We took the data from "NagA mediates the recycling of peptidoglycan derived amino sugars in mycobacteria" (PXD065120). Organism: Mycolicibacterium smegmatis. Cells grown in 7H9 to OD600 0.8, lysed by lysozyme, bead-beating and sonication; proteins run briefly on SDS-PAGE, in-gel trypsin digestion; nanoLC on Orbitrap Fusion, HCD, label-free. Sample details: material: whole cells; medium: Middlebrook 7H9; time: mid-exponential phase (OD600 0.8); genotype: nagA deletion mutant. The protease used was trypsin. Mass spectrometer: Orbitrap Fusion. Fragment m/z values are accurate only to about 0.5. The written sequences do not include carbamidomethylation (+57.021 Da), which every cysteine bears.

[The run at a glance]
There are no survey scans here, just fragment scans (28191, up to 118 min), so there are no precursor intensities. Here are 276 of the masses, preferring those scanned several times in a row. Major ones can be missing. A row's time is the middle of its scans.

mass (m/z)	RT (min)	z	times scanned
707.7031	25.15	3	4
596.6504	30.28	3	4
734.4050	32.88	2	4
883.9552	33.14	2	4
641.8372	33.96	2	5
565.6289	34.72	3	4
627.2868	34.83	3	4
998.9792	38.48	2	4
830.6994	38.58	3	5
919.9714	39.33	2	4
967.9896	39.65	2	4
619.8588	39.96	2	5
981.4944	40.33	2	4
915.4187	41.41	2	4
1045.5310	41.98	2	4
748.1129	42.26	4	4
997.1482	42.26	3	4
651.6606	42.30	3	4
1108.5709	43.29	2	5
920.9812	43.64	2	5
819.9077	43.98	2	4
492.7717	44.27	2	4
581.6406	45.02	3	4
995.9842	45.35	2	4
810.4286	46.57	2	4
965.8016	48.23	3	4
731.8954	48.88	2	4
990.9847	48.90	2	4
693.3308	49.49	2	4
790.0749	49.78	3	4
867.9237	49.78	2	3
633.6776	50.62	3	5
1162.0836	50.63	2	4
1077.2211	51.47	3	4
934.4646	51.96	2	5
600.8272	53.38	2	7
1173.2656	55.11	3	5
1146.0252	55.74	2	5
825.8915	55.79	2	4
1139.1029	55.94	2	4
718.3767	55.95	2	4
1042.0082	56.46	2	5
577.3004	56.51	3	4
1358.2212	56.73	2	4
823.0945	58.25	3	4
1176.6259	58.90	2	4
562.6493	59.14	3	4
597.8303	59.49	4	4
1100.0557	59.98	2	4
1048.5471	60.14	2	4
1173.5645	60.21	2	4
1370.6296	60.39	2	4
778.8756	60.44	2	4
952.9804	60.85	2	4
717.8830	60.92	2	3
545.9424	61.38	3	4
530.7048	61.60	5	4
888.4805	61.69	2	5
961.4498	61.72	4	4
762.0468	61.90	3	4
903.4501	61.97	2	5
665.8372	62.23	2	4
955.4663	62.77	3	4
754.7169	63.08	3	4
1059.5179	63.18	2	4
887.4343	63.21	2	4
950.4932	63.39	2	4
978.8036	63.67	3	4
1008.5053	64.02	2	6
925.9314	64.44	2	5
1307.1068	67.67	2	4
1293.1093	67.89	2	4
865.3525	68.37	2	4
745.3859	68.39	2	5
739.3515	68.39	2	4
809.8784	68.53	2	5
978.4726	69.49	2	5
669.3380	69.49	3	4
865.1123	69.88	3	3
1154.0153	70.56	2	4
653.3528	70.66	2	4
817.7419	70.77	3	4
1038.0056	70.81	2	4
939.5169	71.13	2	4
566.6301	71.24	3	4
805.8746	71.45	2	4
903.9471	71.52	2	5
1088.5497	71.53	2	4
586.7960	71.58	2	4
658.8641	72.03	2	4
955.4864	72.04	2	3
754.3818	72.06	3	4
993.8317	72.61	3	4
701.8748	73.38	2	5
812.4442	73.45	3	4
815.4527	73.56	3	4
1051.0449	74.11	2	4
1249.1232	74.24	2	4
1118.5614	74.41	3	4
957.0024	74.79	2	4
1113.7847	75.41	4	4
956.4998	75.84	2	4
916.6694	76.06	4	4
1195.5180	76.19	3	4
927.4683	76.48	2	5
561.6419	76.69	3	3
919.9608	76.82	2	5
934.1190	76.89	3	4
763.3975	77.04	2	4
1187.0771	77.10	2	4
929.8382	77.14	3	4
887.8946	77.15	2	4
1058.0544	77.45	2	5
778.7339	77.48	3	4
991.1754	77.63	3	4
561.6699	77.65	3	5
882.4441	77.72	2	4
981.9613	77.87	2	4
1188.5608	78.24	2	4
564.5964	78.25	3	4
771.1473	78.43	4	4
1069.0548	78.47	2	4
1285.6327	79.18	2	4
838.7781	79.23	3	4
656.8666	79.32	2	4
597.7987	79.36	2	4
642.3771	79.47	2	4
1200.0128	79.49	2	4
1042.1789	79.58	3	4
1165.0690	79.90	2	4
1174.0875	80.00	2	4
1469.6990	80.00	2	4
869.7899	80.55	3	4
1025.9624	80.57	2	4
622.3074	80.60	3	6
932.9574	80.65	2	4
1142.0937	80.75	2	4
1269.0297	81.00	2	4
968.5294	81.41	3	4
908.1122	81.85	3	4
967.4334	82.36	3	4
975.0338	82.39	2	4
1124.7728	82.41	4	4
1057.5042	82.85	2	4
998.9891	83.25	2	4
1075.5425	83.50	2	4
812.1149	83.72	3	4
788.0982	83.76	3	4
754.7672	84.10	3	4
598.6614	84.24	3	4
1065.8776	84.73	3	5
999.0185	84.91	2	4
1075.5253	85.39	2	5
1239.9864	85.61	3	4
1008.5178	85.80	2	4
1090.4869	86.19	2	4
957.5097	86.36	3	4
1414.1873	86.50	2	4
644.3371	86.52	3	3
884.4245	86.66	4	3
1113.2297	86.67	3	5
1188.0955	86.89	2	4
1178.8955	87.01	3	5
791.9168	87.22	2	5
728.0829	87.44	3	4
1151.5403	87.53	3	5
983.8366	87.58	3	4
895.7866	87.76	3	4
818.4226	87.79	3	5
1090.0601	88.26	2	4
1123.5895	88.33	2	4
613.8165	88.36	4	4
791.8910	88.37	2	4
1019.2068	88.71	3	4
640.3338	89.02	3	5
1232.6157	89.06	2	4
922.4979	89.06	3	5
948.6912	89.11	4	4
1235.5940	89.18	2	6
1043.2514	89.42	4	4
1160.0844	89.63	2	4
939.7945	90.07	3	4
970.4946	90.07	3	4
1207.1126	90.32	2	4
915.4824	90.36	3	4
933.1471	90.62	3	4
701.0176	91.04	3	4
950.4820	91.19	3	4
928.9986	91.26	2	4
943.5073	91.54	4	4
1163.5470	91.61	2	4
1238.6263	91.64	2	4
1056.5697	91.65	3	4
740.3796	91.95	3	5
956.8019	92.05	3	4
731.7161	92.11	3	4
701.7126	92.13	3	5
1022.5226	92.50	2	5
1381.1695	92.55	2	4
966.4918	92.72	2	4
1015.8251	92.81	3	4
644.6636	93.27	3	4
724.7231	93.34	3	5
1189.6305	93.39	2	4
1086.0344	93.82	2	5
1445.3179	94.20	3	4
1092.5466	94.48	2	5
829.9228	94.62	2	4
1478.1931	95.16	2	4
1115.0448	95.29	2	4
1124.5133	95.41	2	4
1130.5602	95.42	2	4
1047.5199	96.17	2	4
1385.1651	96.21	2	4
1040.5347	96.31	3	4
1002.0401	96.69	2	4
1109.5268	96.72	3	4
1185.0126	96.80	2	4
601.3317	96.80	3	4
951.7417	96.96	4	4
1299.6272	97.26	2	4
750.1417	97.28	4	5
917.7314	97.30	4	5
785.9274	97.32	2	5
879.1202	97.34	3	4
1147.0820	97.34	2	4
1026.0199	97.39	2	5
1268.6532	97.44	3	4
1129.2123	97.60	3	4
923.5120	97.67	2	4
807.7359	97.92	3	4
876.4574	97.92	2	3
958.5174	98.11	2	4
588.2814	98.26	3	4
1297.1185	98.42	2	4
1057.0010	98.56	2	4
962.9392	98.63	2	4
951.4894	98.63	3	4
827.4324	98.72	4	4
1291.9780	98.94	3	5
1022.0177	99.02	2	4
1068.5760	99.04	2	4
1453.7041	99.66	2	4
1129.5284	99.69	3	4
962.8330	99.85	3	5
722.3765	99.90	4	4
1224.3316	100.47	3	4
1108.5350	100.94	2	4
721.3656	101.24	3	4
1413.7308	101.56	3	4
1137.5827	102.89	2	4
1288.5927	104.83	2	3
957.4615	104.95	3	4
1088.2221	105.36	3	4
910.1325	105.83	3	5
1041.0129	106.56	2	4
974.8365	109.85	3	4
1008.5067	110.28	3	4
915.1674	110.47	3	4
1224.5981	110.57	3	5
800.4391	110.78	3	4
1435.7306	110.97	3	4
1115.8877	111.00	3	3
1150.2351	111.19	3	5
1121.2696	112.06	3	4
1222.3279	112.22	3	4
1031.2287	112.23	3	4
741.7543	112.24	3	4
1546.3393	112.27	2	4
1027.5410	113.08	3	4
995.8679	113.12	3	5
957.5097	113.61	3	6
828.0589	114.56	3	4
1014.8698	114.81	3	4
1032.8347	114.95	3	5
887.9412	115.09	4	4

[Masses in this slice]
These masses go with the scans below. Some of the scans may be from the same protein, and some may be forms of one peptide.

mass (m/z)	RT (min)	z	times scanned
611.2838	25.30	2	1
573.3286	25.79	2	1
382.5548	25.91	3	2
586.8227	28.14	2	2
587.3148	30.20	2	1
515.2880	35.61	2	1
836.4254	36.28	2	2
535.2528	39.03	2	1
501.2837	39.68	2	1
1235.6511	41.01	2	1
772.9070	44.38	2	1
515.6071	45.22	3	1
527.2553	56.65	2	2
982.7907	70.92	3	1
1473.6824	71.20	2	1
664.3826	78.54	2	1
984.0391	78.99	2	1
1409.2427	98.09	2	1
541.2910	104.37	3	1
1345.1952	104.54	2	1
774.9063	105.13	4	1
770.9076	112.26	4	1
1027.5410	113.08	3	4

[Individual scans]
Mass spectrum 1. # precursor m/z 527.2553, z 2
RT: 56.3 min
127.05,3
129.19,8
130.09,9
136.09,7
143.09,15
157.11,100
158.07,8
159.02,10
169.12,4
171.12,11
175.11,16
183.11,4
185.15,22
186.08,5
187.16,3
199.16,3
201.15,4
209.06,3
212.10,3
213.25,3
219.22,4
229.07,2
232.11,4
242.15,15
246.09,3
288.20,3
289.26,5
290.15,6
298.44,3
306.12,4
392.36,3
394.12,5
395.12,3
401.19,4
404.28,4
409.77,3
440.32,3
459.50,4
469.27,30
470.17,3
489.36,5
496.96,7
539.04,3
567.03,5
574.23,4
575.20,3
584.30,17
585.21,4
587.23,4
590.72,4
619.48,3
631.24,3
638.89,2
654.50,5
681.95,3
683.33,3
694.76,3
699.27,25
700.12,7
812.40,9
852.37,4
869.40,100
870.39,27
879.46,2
Assigned peaks: 175.11 = y1, 306.12 = y2, 469.27 = y3, 584.30 = y4, 699.27 = y5, 812.40 = y6, 869.40 = y7, 185.15 = b2, 242.15 = b3, 879.46 = b8, 288.20 = y2-H2O, 852.37 = y7-NH3, 157.11 = a2, 136.09 = imm Y, 700.12 = y5 isotope, 870.39 = y7 isotope
Candidate sequences: {"AIGIDDYMR": 0.99}
From: Dihydrolipoyl dehydrogenase (lpd, I7FX95)

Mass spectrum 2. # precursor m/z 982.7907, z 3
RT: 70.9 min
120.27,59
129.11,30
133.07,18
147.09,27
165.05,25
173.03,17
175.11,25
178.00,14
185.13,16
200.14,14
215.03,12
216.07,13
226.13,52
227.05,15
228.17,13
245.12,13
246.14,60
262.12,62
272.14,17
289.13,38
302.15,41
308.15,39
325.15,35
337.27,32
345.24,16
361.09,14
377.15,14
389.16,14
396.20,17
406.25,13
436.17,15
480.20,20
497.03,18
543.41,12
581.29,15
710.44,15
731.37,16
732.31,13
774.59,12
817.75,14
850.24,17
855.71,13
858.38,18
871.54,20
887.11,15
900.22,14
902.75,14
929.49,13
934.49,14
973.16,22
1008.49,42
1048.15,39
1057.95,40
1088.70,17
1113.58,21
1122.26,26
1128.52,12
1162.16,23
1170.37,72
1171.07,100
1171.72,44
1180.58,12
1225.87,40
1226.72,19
Assigned peaks: 147.09 = y1, 246.14 = y2, 361.09 = y3, 581.29 = y5, 710.44 = y6, 1180.58 = y10, 855.71 = y15^2, 1057.95 = y19^2, 1170.37 = y21^2, 173.03 = b2, 480.20 = b4, 129.11 = y1-H2O, 302.15 = b3-H2O, 120.27 = imm F
Candidate sequences: {"ATFCQPQVASFGLTEEQARDEGYDVK": 0.90}
From: Dihydrolipoyl dehydrogenase (lpd, I7FX95)

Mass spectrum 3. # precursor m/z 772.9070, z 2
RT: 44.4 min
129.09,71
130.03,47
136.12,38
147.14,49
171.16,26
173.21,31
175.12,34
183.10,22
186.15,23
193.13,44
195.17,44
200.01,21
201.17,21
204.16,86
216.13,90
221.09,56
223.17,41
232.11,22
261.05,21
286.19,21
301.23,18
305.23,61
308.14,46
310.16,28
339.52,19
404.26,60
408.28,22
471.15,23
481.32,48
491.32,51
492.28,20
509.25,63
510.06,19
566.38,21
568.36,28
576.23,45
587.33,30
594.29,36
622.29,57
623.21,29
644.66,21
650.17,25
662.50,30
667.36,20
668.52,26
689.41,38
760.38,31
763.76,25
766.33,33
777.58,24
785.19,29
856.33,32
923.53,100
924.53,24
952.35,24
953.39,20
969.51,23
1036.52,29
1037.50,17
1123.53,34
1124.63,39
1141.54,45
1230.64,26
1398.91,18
Assigned peaks: 147.14 = y1, 204.16 = y2, 305.23 = y3, 404.26 = y4, 576.23 = y6, 689.41 = y7, 760.38 = y8, 923.53 = y9, 1036.52 = y10, 587.33 = y11^2, 1230.64 = y12, 216.13 = b2, 509.25 = b5, 622.29 = b6, 856.33 = b8, 969.51 = b9, 1141.54 = b11, 129.09 = y1-H2O, 186.15 = y2-H2O, 491.32 = b5-H2O, 1123.53 = b11-H2O, 481.32 = a5, 763.76 = prec-H2O^2, 136.12 = imm Y, 510.06 = b5 isotope, 623.21 = b6 isotope, 924.53 = y9 isotope, 1037.50 = y10 isotope
Candidate sequences: {"TNVGHIYAIGDVTGK": 0.99}
From: Dihydrolipoyl dehydrogenase (lpd, I7FX95)

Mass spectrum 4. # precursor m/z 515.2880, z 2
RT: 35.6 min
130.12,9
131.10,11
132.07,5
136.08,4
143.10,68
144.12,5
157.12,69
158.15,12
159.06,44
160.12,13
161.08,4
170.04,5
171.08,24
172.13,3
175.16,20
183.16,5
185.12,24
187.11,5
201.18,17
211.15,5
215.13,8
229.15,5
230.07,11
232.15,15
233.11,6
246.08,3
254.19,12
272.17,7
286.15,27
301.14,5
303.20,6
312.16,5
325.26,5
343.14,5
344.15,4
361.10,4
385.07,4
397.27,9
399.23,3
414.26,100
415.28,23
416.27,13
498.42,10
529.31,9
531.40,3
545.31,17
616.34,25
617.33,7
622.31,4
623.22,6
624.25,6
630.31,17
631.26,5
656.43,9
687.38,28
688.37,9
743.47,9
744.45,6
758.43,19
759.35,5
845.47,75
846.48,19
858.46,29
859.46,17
Assigned peaks: 175.16 = y1, 246.08 = y2, 303.20 = y3, 416.27 = y4, 545.31 = y5, 616.34 = y6, 687.38 = y7, 758.43 = y8, 845.47 = y9, 185.12 = b2, 272.17 = b3, 343.14 = b4, 414.26 = b5, 229.15 = y2-NH3, 286.15 = y3-NH3, 399.23 = y4-NH3, 254.19 = b3-H2O, 325.26 = b4-H2O, 157.12 = a2 or y1-H2O, 415.28 = b5 isotope, 617.33 = y6 isotope, 688.37 = y7 isotope, 759.35 = y8 isotope, 846.48 = y9 isotope
Candidate sequences: {"AISAAAELGAR": 0.99}
From: NifS-like class-V aminotransferase, probable cysteine desulfurase (MSMEI_1207, I7FFP2)

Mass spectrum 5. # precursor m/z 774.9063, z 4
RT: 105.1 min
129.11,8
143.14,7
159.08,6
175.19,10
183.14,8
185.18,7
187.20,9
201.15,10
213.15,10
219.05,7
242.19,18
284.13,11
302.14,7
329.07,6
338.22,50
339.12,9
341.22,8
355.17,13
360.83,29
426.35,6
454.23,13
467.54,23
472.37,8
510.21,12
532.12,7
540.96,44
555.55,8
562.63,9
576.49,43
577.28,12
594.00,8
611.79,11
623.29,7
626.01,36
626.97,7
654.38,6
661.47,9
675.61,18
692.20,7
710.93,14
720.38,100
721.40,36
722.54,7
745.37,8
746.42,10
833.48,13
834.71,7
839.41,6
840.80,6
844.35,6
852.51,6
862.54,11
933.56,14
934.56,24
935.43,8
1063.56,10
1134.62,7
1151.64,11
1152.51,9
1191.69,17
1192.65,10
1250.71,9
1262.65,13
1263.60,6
Assigned peaks: 175.19 = y1, 338.22 = y2, 510.21 = y4, 623.29 = y5, 720.38 = y6, 360.83 = y6^2, 833.48 = y7, 934.56 = y8, 1063.56 = y9, 1191.69 = y11, 1262.65 = y12, 242.19 = b2, 355.17 = b3, 426.35 = b4, 862.54 = b8, 933.56 = b9, 467.54 = b9^2, 540.96 = b10^2, 1151.64 = b11, 576.49 = b11^2, 1250.71 = b12, 626.01 = b12^2, 675.61 = b13^2, 710.93 = b14^2, 746.42 = b15^2, 852.51 = b17-H2O^2, 721.40 = y6 isotope, 935.43 = y8 isotope, 1152.51 = b11 isotope, 1192.65 = y11 isotope, 1263.60 = y12 isotope
Candidate sequences: {"LQLAHVAEAM[Oxidation]AVVAAETIAGAETLPLGDYR": 0.99}
From: Dihydrolipoyl dehydrogenase (lpd, I7FX95)

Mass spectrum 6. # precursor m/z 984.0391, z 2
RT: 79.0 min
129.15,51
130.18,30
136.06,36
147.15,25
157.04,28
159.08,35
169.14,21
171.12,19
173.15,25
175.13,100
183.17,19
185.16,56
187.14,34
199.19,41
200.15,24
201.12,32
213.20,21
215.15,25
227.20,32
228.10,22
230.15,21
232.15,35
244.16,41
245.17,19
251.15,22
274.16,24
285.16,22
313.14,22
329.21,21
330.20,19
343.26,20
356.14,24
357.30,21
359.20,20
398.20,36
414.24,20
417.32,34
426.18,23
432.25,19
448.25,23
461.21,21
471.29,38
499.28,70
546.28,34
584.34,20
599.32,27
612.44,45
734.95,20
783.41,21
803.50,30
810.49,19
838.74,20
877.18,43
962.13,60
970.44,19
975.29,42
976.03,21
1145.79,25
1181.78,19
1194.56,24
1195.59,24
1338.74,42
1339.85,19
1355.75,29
Assigned peaks: 175.13 = y1, 417.32 = y3, 546.28 = y4, 1355.75 = y12, 734.95 = y13^2, 803.50 = y14^2, 877.18 = y15^2, 215.15 = b2, 499.28 = b4, 612.44 = b5, 157.04 = y1-H2O, 187.14 = a2, 471.29 = a4, 584.34 = a5, 975.29 = prec-H2O^2
Candidate sequences: {"TIFHLPGLTAVRDELER": 0.90}
From: Formyltetrahydrofolate deformylase (purU, I7FIK2)

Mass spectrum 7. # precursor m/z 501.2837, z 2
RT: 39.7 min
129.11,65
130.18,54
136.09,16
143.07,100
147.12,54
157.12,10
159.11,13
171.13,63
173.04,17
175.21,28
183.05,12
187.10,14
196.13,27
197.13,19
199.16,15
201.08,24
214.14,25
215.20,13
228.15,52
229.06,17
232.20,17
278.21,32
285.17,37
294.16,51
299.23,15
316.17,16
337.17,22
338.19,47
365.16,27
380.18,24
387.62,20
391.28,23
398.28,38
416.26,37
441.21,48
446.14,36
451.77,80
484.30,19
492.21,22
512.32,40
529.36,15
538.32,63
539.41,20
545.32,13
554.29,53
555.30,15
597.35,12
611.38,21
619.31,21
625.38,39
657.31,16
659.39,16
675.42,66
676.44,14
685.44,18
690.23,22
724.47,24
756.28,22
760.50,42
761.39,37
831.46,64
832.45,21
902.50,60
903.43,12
Assigned peaks: 147.12 = y1, 278.21 = y2, 391.28 = y3, 538.32 = y4, 675.42 = y5, 338.19 = y5^2, 831.46 = y7, 416.26 = y7^2, 902.50 = y8, 451.77 = y8^2, 171.13 = b2, 228.15 = b3, 611.38 = b6, 724.47 = b7, 129.11 = y1-H2O, 143.07 = a2, 299.23 = a4, 492.21 = prec-H2O^2, 539.41 = y4 isotope, 676.44 = y5 isotope, 832.45 = y7 isotope, 903.43 = y8 isotope
Candidate sequences: {"VAGVHFLMK": 0.99}
From: Dihydrolipoyl dehydrogenase (lpd, I7FX95)

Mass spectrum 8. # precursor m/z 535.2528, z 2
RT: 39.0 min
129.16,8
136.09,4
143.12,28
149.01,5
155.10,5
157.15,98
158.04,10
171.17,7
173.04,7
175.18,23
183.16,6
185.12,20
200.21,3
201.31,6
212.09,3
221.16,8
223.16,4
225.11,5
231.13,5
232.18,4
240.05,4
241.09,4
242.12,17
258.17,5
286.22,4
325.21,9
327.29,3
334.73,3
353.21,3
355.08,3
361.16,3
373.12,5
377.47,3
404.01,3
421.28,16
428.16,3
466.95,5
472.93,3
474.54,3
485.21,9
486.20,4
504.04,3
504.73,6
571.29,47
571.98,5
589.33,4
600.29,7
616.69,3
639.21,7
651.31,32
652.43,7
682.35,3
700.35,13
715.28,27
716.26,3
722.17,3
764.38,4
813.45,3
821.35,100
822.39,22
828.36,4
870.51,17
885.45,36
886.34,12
Relative to scan 1, this peptide measures about 15.99 Da heavier. Recurring here: that scan's b2, b3 and y1. Moved by the same mass: scan 1's y3 to 485.21, y4 to 600.29, y5 to 715.28, y6 to 828.36, y7 to 885.45.
Assigned peaks: 175.18 = y1, 485.21 = y3, 600.29 = y4, 715.28 = y5, 828.36 = y6, 885.45 = y7, 185.12 = b2, 242.12 = b3, 157.15 = a2, 327.29 = a4, 136.09 = imm Y, 486.20 = y3 isotope, 716.26 = y5 isotope, 886.34 = y7 isotope
Candidate sequences: {"AIGIDDYM[Oxidation]R": 0.99}
From: Dihydrolipoyl dehydrogenase (lpd, I7FX95)

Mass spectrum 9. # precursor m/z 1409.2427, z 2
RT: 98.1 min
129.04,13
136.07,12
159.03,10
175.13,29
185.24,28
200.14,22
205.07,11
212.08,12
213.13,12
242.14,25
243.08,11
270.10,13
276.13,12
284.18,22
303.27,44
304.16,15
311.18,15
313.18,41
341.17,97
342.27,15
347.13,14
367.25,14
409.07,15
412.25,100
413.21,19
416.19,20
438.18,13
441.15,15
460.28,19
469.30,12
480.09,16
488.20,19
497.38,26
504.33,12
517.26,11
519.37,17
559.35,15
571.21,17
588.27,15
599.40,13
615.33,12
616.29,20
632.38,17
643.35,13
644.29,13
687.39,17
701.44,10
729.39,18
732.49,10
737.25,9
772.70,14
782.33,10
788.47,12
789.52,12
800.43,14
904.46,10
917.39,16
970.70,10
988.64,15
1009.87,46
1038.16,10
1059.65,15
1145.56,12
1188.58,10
Assigned peaks: 303.27 = y2, 519.37 = y4, 632.38 = y5, 917.39 = y8, 988.64 = y9, 1059.65 = y10, 1188.58 = y11, 1009.87 = y19^2, 341.17 = b3, 412.25 = b4, 729.39 = b7, 800.43 = b8, 129.04 = y1-H2O, 615.33 = y5-NH3, 782.33 = b8-H2O, 185.24 = a2, 313.18 = a3, 497.38 = a5, 701.44 = a7, 136.07 = imm Y, 413.21 = b4 isotope
Candidate sequences: {"VLQAIGFAPNVEGYGLEAAGVELTDRK": 0.99}
From: Dihydrolipoyl dehydrogenase (lpd, I7FX95)

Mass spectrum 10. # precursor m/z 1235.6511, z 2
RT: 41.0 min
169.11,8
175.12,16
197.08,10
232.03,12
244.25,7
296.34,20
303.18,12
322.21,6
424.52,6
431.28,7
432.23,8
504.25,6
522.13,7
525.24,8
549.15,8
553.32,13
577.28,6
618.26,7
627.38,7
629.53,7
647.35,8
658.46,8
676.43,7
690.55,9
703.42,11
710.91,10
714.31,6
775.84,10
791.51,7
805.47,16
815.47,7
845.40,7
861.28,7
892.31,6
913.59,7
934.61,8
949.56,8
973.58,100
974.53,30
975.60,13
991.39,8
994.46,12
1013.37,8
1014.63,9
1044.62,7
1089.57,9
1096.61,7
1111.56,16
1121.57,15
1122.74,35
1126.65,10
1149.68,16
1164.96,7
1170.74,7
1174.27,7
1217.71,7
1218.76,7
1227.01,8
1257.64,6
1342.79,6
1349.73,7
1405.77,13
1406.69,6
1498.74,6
Assigned peaks: 175.12 = y1, 232.03 = y2, 303.18 = y3, 553.32 = y5, 690.55 = y6, 791.51 = y7, 949.56 = y9, 1342.79 = y13, 1122.74 = y22^2, 504.25 = b5-H2O, 296.34 = a3
Candidate sequences: {"ILPVVVESYGAHANAASTHHIAGR": 0.90}
From: NifS-like class-V aminotransferase, probable cysteine desulfurase (MSMEI_1207, I7FFP2)

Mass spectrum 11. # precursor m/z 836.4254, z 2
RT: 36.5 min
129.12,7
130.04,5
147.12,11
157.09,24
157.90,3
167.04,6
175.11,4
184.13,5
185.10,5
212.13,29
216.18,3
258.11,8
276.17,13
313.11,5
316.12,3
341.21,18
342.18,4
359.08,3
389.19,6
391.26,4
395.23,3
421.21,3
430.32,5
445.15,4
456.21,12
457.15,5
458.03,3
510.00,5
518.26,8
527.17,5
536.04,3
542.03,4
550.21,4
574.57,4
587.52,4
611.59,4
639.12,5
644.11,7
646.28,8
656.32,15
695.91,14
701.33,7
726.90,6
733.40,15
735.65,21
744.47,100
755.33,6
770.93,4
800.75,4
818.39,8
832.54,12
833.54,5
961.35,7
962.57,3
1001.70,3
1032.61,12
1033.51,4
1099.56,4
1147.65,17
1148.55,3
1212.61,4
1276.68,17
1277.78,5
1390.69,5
Assigned peaks: 147.12 = y1, 276.17 = y2, 389.19 = y3, 518.26 = y4, 646.28 = y5, 733.40 = y6, 832.54 = y7, 1032.61 = y9, 1147.65 = y10, 1276.68 = y11, 1390.69 = y12, 695.91 = y12^2, 744.47 = y13^2, 185.10 = b2, 129.12 = y1-H2O, 258.11 = y2-H2O, 735.65 = y13-H2O^2, 167.04 = b2-H2O, 157.09 = a2, 833.54 = y7 isotope, 1033.51 = y9 isotope, 1148.55 = y10 isotope, 1277.78 = y11 isotope
Candidate sequences: {"ALPNEDAEVSKEIEK": 0.99}
From: Dihydrolipoyl dehydrogenase (lpd, I7FX95)

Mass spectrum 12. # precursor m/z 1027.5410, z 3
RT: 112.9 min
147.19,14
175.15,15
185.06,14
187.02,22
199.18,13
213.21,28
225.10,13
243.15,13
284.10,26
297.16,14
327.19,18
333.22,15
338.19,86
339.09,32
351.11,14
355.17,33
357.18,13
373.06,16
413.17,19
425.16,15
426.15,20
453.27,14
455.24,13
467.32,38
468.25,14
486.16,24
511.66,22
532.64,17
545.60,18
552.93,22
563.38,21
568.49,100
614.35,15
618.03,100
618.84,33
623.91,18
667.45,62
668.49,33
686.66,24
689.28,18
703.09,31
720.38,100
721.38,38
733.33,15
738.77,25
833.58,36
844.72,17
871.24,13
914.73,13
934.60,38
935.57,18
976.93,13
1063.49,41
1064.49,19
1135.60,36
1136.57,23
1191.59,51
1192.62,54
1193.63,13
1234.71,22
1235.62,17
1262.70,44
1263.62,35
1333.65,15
Against scan 5, this peptide measures about 15.99 Da lighter. Recurring here: that scan's y1, y2, y6, y7, y8, y9, y11 and y12. Moved by the same mass, divided by the ion's charge: that scan's b11 to 1135.60, b11^2 to 568.49, b12 to 1234.71, b12^2 to 618.03, b13^2 to 667.45.
Assigned peaks: 175.15 = y1, 338.19 = y2, 453.27 = y3, 720.38 = y6, 833.58 = y7, 934.60 = y8, 1063.49 = y9, 1191.59 = y11, 1262.70 = y12, 355.17 = b3, 426.15 = b4, 563.38 = b5, 733.33 = b7, 467.32 = b9^2, 1135.60 = b11, 568.49 = b11^2, 1234.71 = b12, 618.03 = b12^2, 1333.65 = b13, 667.45 = b13^2, 703.09 = b14^2, 225.10 = b2-NH3, 327.19 = a3, 738.77 = b15^2 or y14^2, 721.38 = y6 isotope, 935.57 = y8 isotope, 1136.57 = b11 isotope, 1235.62 = b12 isotope, 1263.62 = y12 isotope
Candidate sequences: {"LQLAHVAEAMAVVAAETIAGAETLPLGDYR": 0.99}
From: Dihydrolipoyl dehydrogenase (lpd, I7FX95)

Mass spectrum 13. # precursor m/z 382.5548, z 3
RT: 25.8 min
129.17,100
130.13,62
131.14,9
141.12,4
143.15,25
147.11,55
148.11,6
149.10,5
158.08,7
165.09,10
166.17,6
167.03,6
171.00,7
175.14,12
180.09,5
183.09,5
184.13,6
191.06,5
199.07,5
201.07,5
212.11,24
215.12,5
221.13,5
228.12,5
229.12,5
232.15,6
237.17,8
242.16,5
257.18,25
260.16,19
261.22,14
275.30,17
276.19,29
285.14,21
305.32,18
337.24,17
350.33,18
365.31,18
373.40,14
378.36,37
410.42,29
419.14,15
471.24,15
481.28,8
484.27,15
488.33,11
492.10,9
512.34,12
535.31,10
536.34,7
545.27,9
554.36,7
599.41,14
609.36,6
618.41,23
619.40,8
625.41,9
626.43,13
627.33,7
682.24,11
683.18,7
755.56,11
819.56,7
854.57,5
Relative to scan 7, this peptide measures about 144.09 Da heavier. The peaks in common include that scan's b2, b3 and y1. Moved by the same mass, divided by the ion's charge: scan 7's y3 to 535.31 (y4 here), y4 to 682.24 (y5 here), y5 to 819.56 (y6 here), y5^2 to 410.42 (y6^2 here), y7^2 to 488.33 (y8^2 here).
Assigned peaks: 147.11 = y1, 275.30 = y2, 535.31 = y4, 682.24 = y5, 819.56 = y6, 410.42 = y6^2, 488.33 = y8^2, 171.00 = b2, 228.12 = b3, 129.17 = y1-H2O, 257.18 = y2-H2O, 143.15 = a2, 683.18 = y5 isotope
Candidate sequences: {"VAGVHFLM[Oxidation]KK": 0.99}
From: Dihydrolipoyl dehydrogenase (lpd, I7FX95)

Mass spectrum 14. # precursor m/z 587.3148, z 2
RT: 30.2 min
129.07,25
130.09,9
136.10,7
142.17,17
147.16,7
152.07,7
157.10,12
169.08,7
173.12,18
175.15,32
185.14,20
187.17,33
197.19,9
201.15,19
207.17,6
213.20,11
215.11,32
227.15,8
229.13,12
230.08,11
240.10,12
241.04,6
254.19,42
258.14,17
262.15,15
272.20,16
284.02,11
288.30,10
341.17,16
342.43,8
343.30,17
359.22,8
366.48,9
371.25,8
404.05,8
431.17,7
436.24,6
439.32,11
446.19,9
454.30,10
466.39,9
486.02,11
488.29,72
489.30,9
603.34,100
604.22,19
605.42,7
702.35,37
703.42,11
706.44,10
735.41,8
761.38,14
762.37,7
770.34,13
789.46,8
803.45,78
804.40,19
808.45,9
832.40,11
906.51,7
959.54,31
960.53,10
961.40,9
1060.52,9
Assigned peaks: 175.15 = y1, 431.17 = y5, 488.29 = y6, 603.34 = y7, 702.35 = y8, 803.45 = y9, 959.54 = y11, 1060.52 = y12, 215.11 = b2, 272.20 = b3, 371.25 = b4, 157.10 = y1-H2O, 229.13 = y2-NH3, 197.19 = b2-H2O, 254.19 = b3-H2O, 454.30 = b5-H2O, 187.17 = a2, 343.30 = a4, 489.30 = y6 isotope, 604.22 = y7 isotope, 703.42 = y8 isotope, 804.40 = y9 isotope, 960.53 = y11 isotope
Candidate sequences: {"LTGVTVN[Deamidated]GGGAAR": 0.98}
From: NifS-like class-V aminotransferase, probable cysteine desulfurase (MSMEI_1207, I7FFP2)

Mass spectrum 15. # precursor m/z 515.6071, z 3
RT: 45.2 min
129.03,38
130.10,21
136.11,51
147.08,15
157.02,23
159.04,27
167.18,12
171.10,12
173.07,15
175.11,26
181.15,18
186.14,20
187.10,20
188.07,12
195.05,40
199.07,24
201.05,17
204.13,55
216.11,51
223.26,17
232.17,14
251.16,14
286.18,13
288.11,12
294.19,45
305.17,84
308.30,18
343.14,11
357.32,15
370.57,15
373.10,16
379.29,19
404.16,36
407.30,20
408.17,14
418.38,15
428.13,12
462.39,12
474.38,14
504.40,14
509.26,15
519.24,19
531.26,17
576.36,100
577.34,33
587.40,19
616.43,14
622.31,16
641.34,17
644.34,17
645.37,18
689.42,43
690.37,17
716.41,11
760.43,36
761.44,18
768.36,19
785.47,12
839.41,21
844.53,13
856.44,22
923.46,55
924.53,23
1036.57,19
The same neutral mass as scan 3, in a different charge state. Shared peaks include scan 3's y3, y4, y6, y7, y8, y9, y10 and y11^2.
Assigned peaks: 147.08 = y1, 204.13 = y2, 305.17 = y3, 404.16 = y4, 519.24 = y5, 576.36 = y6, 689.42 = y7, 760.43 = y8, 923.46 = y9, 462.39 = y9^2, 1036.57 = y10, 587.40 = y11^2, 216.11 = b2, 509.26 = b5, 622.31 = b6, 785.47 = b7, 856.44 = b8, 129.03 = y1-H2O, 186.14 = y2-H2O, 288.11 = y3-NH3, 199.07 = b2-NH3, 136.11 = imm Y, 577.34 = y6 isotope, 690.37 = y7 isotope, 761.44 = y8 isotope, 924.53 = y9 isotope
Candidate sequences: {"TNVGHIYAIGDVTGK": 0.99}
From: Dihydrolipoyl dehydrogenase (lpd, I7FX95)

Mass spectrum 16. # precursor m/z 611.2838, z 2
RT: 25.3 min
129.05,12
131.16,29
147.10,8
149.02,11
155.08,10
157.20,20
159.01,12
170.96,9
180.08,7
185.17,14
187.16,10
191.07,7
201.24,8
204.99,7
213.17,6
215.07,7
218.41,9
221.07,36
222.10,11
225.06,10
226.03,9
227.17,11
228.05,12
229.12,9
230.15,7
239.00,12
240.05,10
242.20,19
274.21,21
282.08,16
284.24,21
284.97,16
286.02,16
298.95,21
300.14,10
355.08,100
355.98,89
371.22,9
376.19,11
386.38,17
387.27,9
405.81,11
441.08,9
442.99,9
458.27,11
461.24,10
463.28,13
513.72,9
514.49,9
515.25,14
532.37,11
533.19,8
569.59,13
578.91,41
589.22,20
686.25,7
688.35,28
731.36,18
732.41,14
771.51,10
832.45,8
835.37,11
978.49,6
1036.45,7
Assigned peaks: 147.10 = y1, 284.24 = y2, 371.22 = y3, 458.27 = y4, 589.22 = y5, 688.35 = y6, 835.37 = y7, 532.37 = y9^2, 159.01 = b2, 274.21 = b3, 129.05 = y1-H2O, 131.16 = a2
Candidate sequences: {"SADLM[Oxidation]VMSSHK": 0.99}
From: NifS-like class-V aminotransferase, probable cysteine desulfurase (MSMEI_1207, I7FFP2)

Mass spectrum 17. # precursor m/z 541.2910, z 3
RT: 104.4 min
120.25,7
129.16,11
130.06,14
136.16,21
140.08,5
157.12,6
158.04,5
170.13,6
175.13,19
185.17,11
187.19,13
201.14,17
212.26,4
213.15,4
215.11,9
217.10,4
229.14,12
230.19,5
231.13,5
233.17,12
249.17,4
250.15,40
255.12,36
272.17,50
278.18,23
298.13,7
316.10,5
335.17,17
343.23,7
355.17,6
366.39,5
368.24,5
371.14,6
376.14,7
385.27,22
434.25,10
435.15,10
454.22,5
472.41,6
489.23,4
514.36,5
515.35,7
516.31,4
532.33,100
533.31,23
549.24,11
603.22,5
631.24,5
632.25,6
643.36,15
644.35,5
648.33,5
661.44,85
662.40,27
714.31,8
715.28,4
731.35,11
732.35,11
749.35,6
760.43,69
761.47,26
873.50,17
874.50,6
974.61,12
Assigned peaks: 175.13 = y1, 272.17 = y2, 385.27 = y3, 532.33 = y4, 661.44 = y5, 760.43 = y6, 873.50 = y7, 974.61 = y8, 278.18 = b2, 335.17 = b3, 434.25 = b4, 549.24 = b5, 648.33 = b6, 749.35 = b7, 157.12 = y1-H2O, 255.12 = y2-NH3, 368.24 = y3-NH3, 514.36 = y4-H2O, 515.35 = y4-NH3, 643.36 = y5-H2O, 631.24 = b6-NH3, 731.35 = b7-H2O, 732.35 = b7-NH3, 472.41 = b9-H2O^2, 250.15 = a2, 136.16 = imm Y, 533.31 = y4 isotope, 662.40 = y5 isotope, 761.47 = y6 isotope, 874.50 = y7 isotope
Candidate sequences: {"NYGVDVTIVEFLPR": 0.99}
From: Dihydrolipoyl dehydrogenase (lpd, I7FX95)

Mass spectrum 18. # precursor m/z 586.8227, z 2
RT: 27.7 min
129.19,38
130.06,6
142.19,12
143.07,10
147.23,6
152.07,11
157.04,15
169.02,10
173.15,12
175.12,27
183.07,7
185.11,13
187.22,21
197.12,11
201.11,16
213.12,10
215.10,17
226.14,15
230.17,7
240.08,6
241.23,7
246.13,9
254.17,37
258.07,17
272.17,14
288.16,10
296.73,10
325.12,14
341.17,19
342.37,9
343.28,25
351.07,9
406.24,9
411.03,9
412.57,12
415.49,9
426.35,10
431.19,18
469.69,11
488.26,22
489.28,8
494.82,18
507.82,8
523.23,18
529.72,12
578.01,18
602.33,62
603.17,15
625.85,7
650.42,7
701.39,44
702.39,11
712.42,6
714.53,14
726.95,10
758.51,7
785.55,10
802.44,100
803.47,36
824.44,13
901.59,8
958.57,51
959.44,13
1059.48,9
Compared with scan 14, this peptide measures about 0.98 Da lighter. The peaks in common include scan 14's b2, b3, y1, y5 and y6.
Assigned peaks: 175.12 = y1, 246.13 = y2, 431.19 = y5, 488.26 = y6, 602.33 = y7, 701.39 = y8, 802.44 = y9, 901.59 = y10, 958.57 = y11, 1059.48 = y12, 215.10 = b2, 272.17 = b3, 157.04 = y1-H2O, 197.12 = b2-H2O, 254.17 = b3-H2O, 187.22 = a2, 343.28 = a4, 578.01 = prec-H2O^2, 489.28 = y6 isotope, 603.17 = y7 isotope, 702.39 = y8 isotope, 803.47 = y9 isotope, 959.44 = y11 isotope
Candidate sequences: {"LTGVTVNGGGAAR": 0.99}
From: NifS-like class-V aminotransferase, probable cysteine desulfurase (MSMEI_1207, I7FFP2)

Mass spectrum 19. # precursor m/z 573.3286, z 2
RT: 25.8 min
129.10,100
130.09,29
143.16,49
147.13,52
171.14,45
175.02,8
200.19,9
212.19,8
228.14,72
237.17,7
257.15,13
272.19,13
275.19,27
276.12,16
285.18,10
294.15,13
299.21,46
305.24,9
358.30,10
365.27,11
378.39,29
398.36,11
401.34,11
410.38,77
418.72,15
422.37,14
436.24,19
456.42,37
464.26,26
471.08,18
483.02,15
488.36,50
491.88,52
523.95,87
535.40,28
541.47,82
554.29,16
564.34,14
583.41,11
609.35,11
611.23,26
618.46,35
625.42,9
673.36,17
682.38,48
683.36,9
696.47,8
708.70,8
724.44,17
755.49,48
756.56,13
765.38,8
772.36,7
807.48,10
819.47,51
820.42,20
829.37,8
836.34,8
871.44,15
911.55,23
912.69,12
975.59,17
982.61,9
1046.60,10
Same neutral mass as scan 13, in a different charge state and at about the same time. Shared peaks include scan 13's b3, y1, y2, y4, y5, y6, y6^2 and y8^2.
Assigned peaks: 147.13 = y1, 275.19 = y2, 422.37 = y3, 535.40 = y4, 682.38 = y5, 819.47 = y6, 410.38 = y6^2, 975.59 = y8, 488.36 = y8^2, 1046.60 = y9, 523.95 = y9^2, 171.14 = b2, 228.14 = b3, 464.26 = b5, 611.23 = b6, 724.44 = b7, 871.44 = b8, 129.10 = y1-H2O, 257.15 = y2-H2O, 982.61 = b9-NH3, 143.16 = a2, 200.19 = a3, 299.21 = a4, 696.47 = a7, 436.24 = a5 or b8^2, 564.34 = prec-H2O^2, 683.36 = y5 isotope, 820.42 = y6 isotope
Candidate sequences: {"VAGVHFLM[Oxidation]KK": 0.99}
From: Dihydrolipoyl dehydrogenase (lpd, I7FX95)

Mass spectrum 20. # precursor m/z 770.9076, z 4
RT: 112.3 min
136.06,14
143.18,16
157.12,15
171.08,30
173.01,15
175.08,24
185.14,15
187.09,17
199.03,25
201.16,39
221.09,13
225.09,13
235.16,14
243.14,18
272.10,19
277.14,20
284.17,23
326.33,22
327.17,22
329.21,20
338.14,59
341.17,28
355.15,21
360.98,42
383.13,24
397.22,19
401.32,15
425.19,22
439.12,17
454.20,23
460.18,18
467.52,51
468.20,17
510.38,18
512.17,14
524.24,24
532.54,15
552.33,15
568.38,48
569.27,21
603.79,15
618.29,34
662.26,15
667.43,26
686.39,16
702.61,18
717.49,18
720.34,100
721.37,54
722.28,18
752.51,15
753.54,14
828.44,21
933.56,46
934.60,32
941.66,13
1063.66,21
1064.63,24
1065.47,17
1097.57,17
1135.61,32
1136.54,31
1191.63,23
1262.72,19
Same neutral mass as scan 12, in a different charge state. Shared peaks include that scan's b12^2, b13^2, y1, y2, y6, y9, y11 and y12.
Assigned peaks: 175.08 = y1, 338.14 = y2, 510.38 = y4, 720.34 = y6, 360.98 = y6^2, 1063.66 = y9, 1191.63 = y11, 1262.72 = y12, 355.15 = b3, 662.26 = b6, 933.56 = b9, 467.52 = b9^2, 1064.63 = b10, 1135.61 = b11, 568.38 = b11^2, 618.29 = b12^2, 667.43 = b13^2, 157.12 = y1-H2O, 225.09 = b2-NH3, 136.06 = imm Y, 721.37 = y6 isotope, 1065.47 = b10 isotope
Candidate sequences: {"LQLAHVAEAMAVVAAETIAGAETLPLGDYR": 0.99}
From: Dihydrolipoyl dehydrogenase (lpd, I7FX95)

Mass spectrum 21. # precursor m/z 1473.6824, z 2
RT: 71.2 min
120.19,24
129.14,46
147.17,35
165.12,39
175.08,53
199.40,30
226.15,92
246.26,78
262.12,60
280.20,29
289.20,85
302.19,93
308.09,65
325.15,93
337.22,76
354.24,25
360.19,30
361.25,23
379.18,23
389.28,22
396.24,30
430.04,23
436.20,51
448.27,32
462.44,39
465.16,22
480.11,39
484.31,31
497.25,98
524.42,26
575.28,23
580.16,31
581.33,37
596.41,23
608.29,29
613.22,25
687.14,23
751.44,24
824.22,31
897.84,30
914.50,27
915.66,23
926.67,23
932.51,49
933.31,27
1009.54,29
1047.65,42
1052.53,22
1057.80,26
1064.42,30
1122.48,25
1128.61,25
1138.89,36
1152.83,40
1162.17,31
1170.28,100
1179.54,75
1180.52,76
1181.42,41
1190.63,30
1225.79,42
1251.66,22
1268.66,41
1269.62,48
Same neutral mass as scan 2, at another charge and at about the same time. Shared peaks include scan 2's b4, y1, y2, y5, y10, y19^2 and y21^2.
Assigned peaks: 147.17 = y1, 246.26 = y2, 524.42 = y4, 581.33 = y5, 1052.53 = y9, 1180.52 = y10, 1057.80 = y19^2, 1170.28 = y21^2, 480.11 = b4, 608.29 = b5, 932.51 = b8, 129.14 = y1-H2O, 302.19 = b3-H2O, 687.14 = b6-H2O, 914.50 = b8-H2O, 120.19 = imm F, 933.31 = b8 isotope, 1181.42 = y10 isotope
Candidate sequences: {"ATFCQPQVASFGLTEEQARDEGYDVK": 0.90}
From: Dihydrolipoyl dehydrogenase (lpd, I7FX95)

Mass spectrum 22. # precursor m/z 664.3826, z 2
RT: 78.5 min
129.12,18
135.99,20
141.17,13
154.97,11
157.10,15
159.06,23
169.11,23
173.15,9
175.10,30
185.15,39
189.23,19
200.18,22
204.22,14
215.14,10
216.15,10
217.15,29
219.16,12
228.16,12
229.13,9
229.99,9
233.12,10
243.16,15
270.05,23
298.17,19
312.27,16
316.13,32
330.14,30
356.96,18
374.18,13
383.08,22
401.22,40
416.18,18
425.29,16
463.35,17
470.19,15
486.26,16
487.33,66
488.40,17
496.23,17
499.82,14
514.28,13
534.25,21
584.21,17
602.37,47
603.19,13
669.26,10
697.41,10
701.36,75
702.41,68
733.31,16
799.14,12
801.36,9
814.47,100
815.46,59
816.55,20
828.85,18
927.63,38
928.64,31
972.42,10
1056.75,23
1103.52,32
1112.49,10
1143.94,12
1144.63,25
Assigned peaks: 175.10 = y1, 374.18 = y3, 487.33 = y4, 602.37 = y5, 701.36 = y6, 814.47 = y7, 927.63 = y8, 1056.75 = y9, 185.15 = b2, 401.22 = b4, 514.28 = b5, 228.16 = y2-H2O, 496.23 = b5-H2O, 486.26 = a5, 157.10 = y1-H2O or a2, 488.40 = y4 isotope, 603.19 = y5 isotope, 815.46 = y7 isotope
Candidate sequences: {"LASELLVDLQAR": 0.99}
From: NifS-like class-V aminotransferase, probable cysteine desulfurase (MSMEI_1207, I7FFP2)

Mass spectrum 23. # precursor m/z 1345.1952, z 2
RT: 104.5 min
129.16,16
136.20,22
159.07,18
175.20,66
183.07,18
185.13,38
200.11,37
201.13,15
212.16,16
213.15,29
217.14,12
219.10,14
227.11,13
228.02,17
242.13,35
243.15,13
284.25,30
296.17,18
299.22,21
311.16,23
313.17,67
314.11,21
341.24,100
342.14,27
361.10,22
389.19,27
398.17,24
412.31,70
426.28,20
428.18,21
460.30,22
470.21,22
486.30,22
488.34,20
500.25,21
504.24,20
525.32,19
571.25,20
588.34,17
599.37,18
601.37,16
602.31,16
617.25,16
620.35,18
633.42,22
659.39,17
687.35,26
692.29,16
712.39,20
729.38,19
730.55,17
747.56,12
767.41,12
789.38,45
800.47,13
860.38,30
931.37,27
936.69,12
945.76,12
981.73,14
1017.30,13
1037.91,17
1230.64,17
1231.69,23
Relative to scan 9, the neutral mass is about 128.09 Da lighter. The peaks in common include that scan's b3, b4, b7 and b8. Shifted by that mass: scan 9's y2 to 175.20 (y1 here), y5 to 504.24 (y4 here), y8 to 789.38 (y7 here), y9 to 860.38 (y8 here), y10 to 931.37 (y9 here).
Assigned peaks: 175.20 = y1, 504.24 = y4, 633.42 = y5, 789.38 = y7, 860.38 = y8, 931.37 = y9, 1230.64 = y12, 945.76 = y18^2, 213.15 = b2, 341.24 = b3, 412.31 = b4, 525.32 = b5, 729.38 = b7, 800.47 = b8, 486.30 = y4-H2O, 712.39 = b7-NH3, 185.13 = a2, 313.17 = a3, 136.20 = imm Y
Candidate sequences: {"VLQAIGFAPNVEGYGLEAAGVELTDR": 0.99}
From: Dihydrolipoyl dehydrogenase (lpd, I7FX95)

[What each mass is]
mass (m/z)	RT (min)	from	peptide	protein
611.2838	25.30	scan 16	SADLM[Oxidation]VMSSHK	NifS-like class-V aminotransferase, probable cysteine desulfurase (I7FFP2)
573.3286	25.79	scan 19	VAGVHFLM[Oxidation]KK	lpd
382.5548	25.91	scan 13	VAGVHFLM[Oxidation]KK	lpd
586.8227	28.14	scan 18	LTGVTVNGGGAAR	NifS-like class-V aminotransferase, probable cysteine desulfurase (I7FFP2)
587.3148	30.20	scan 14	LTGVTVN[Deamidated]GGGAAR	NifS-like class-V aminotransferase, probable cysteine desulfurase (I7FFP2)
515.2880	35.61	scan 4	AISAAAELGAR	NifS-like class-V aminotransferase, probable cysteine desulfurase (I7FFP2)
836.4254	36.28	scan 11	ALPNEDAEVSKEIEK	lpd
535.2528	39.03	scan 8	AIGIDDYM[Oxidation]R	lpd
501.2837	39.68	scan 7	VAGVHFLMK	lpd
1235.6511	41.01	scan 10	ILPVVVESYGAHANAASTHHIAGR	NifS-like class-V aminotransferase, probable cysteine desulfurase (I7FFP2)
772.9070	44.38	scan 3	TNVGHIYAIGDVTGK	lpd
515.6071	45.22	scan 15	TNVGHIYAIGDVTGK	lpd
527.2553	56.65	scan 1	AIGIDDYMR	lpd
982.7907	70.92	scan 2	ATFCQPQVASFGLTEEQARDEGYDVK	lpd
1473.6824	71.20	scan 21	ATFCQPQVASFGLTEEQARDEGYDVK	lpd
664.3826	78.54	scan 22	LASELLVDLQAR	NifS-like class-V aminotransferase, probable cysteine desulfurase (I7FFP2)
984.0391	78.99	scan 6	TIFHLPGLTAVRDELER	purU
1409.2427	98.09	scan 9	VLQAIGFAPNVEGYGLEAAGVELTDRK	lpd
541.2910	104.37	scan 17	NYGVDVTIVEFLPR	lpd
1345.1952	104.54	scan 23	VLQAIGFAPNVEGYGLEAAGVELTDR	lpd
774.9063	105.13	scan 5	LQLAHVAEAM[Oxidation]AVVAAETIAGAETLPLGDYR	lpd
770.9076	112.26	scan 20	LQLAHVAEAMAVVAAETIAGAETLPLGDYR	lpd
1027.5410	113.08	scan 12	LQLAHVAEAMAVVAAETIAGAETLPLGDYR	lpd

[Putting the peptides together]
- Scans 1, 2, 3, 5, 7, 8, 9, 11, 12, 13, 15, 17, 19, 20, 21 and 23: 10 peptides of Dihydrolipoyl dehydrogenase (lpd, I7FX95). These scans cover residues 94-103, 192-220, 263-343 and 348-373 of its 464 residues.
- Scans 4, 10, 14, 16, 18 and 22: 5 peptides of NifS-like class-V aminotransferase, probable cysteine desulfurase (MSMEI_1207, I7FFP2). These scans cover residues 16-39, 99-109, 190-200 and 267-291 of its 386 residues.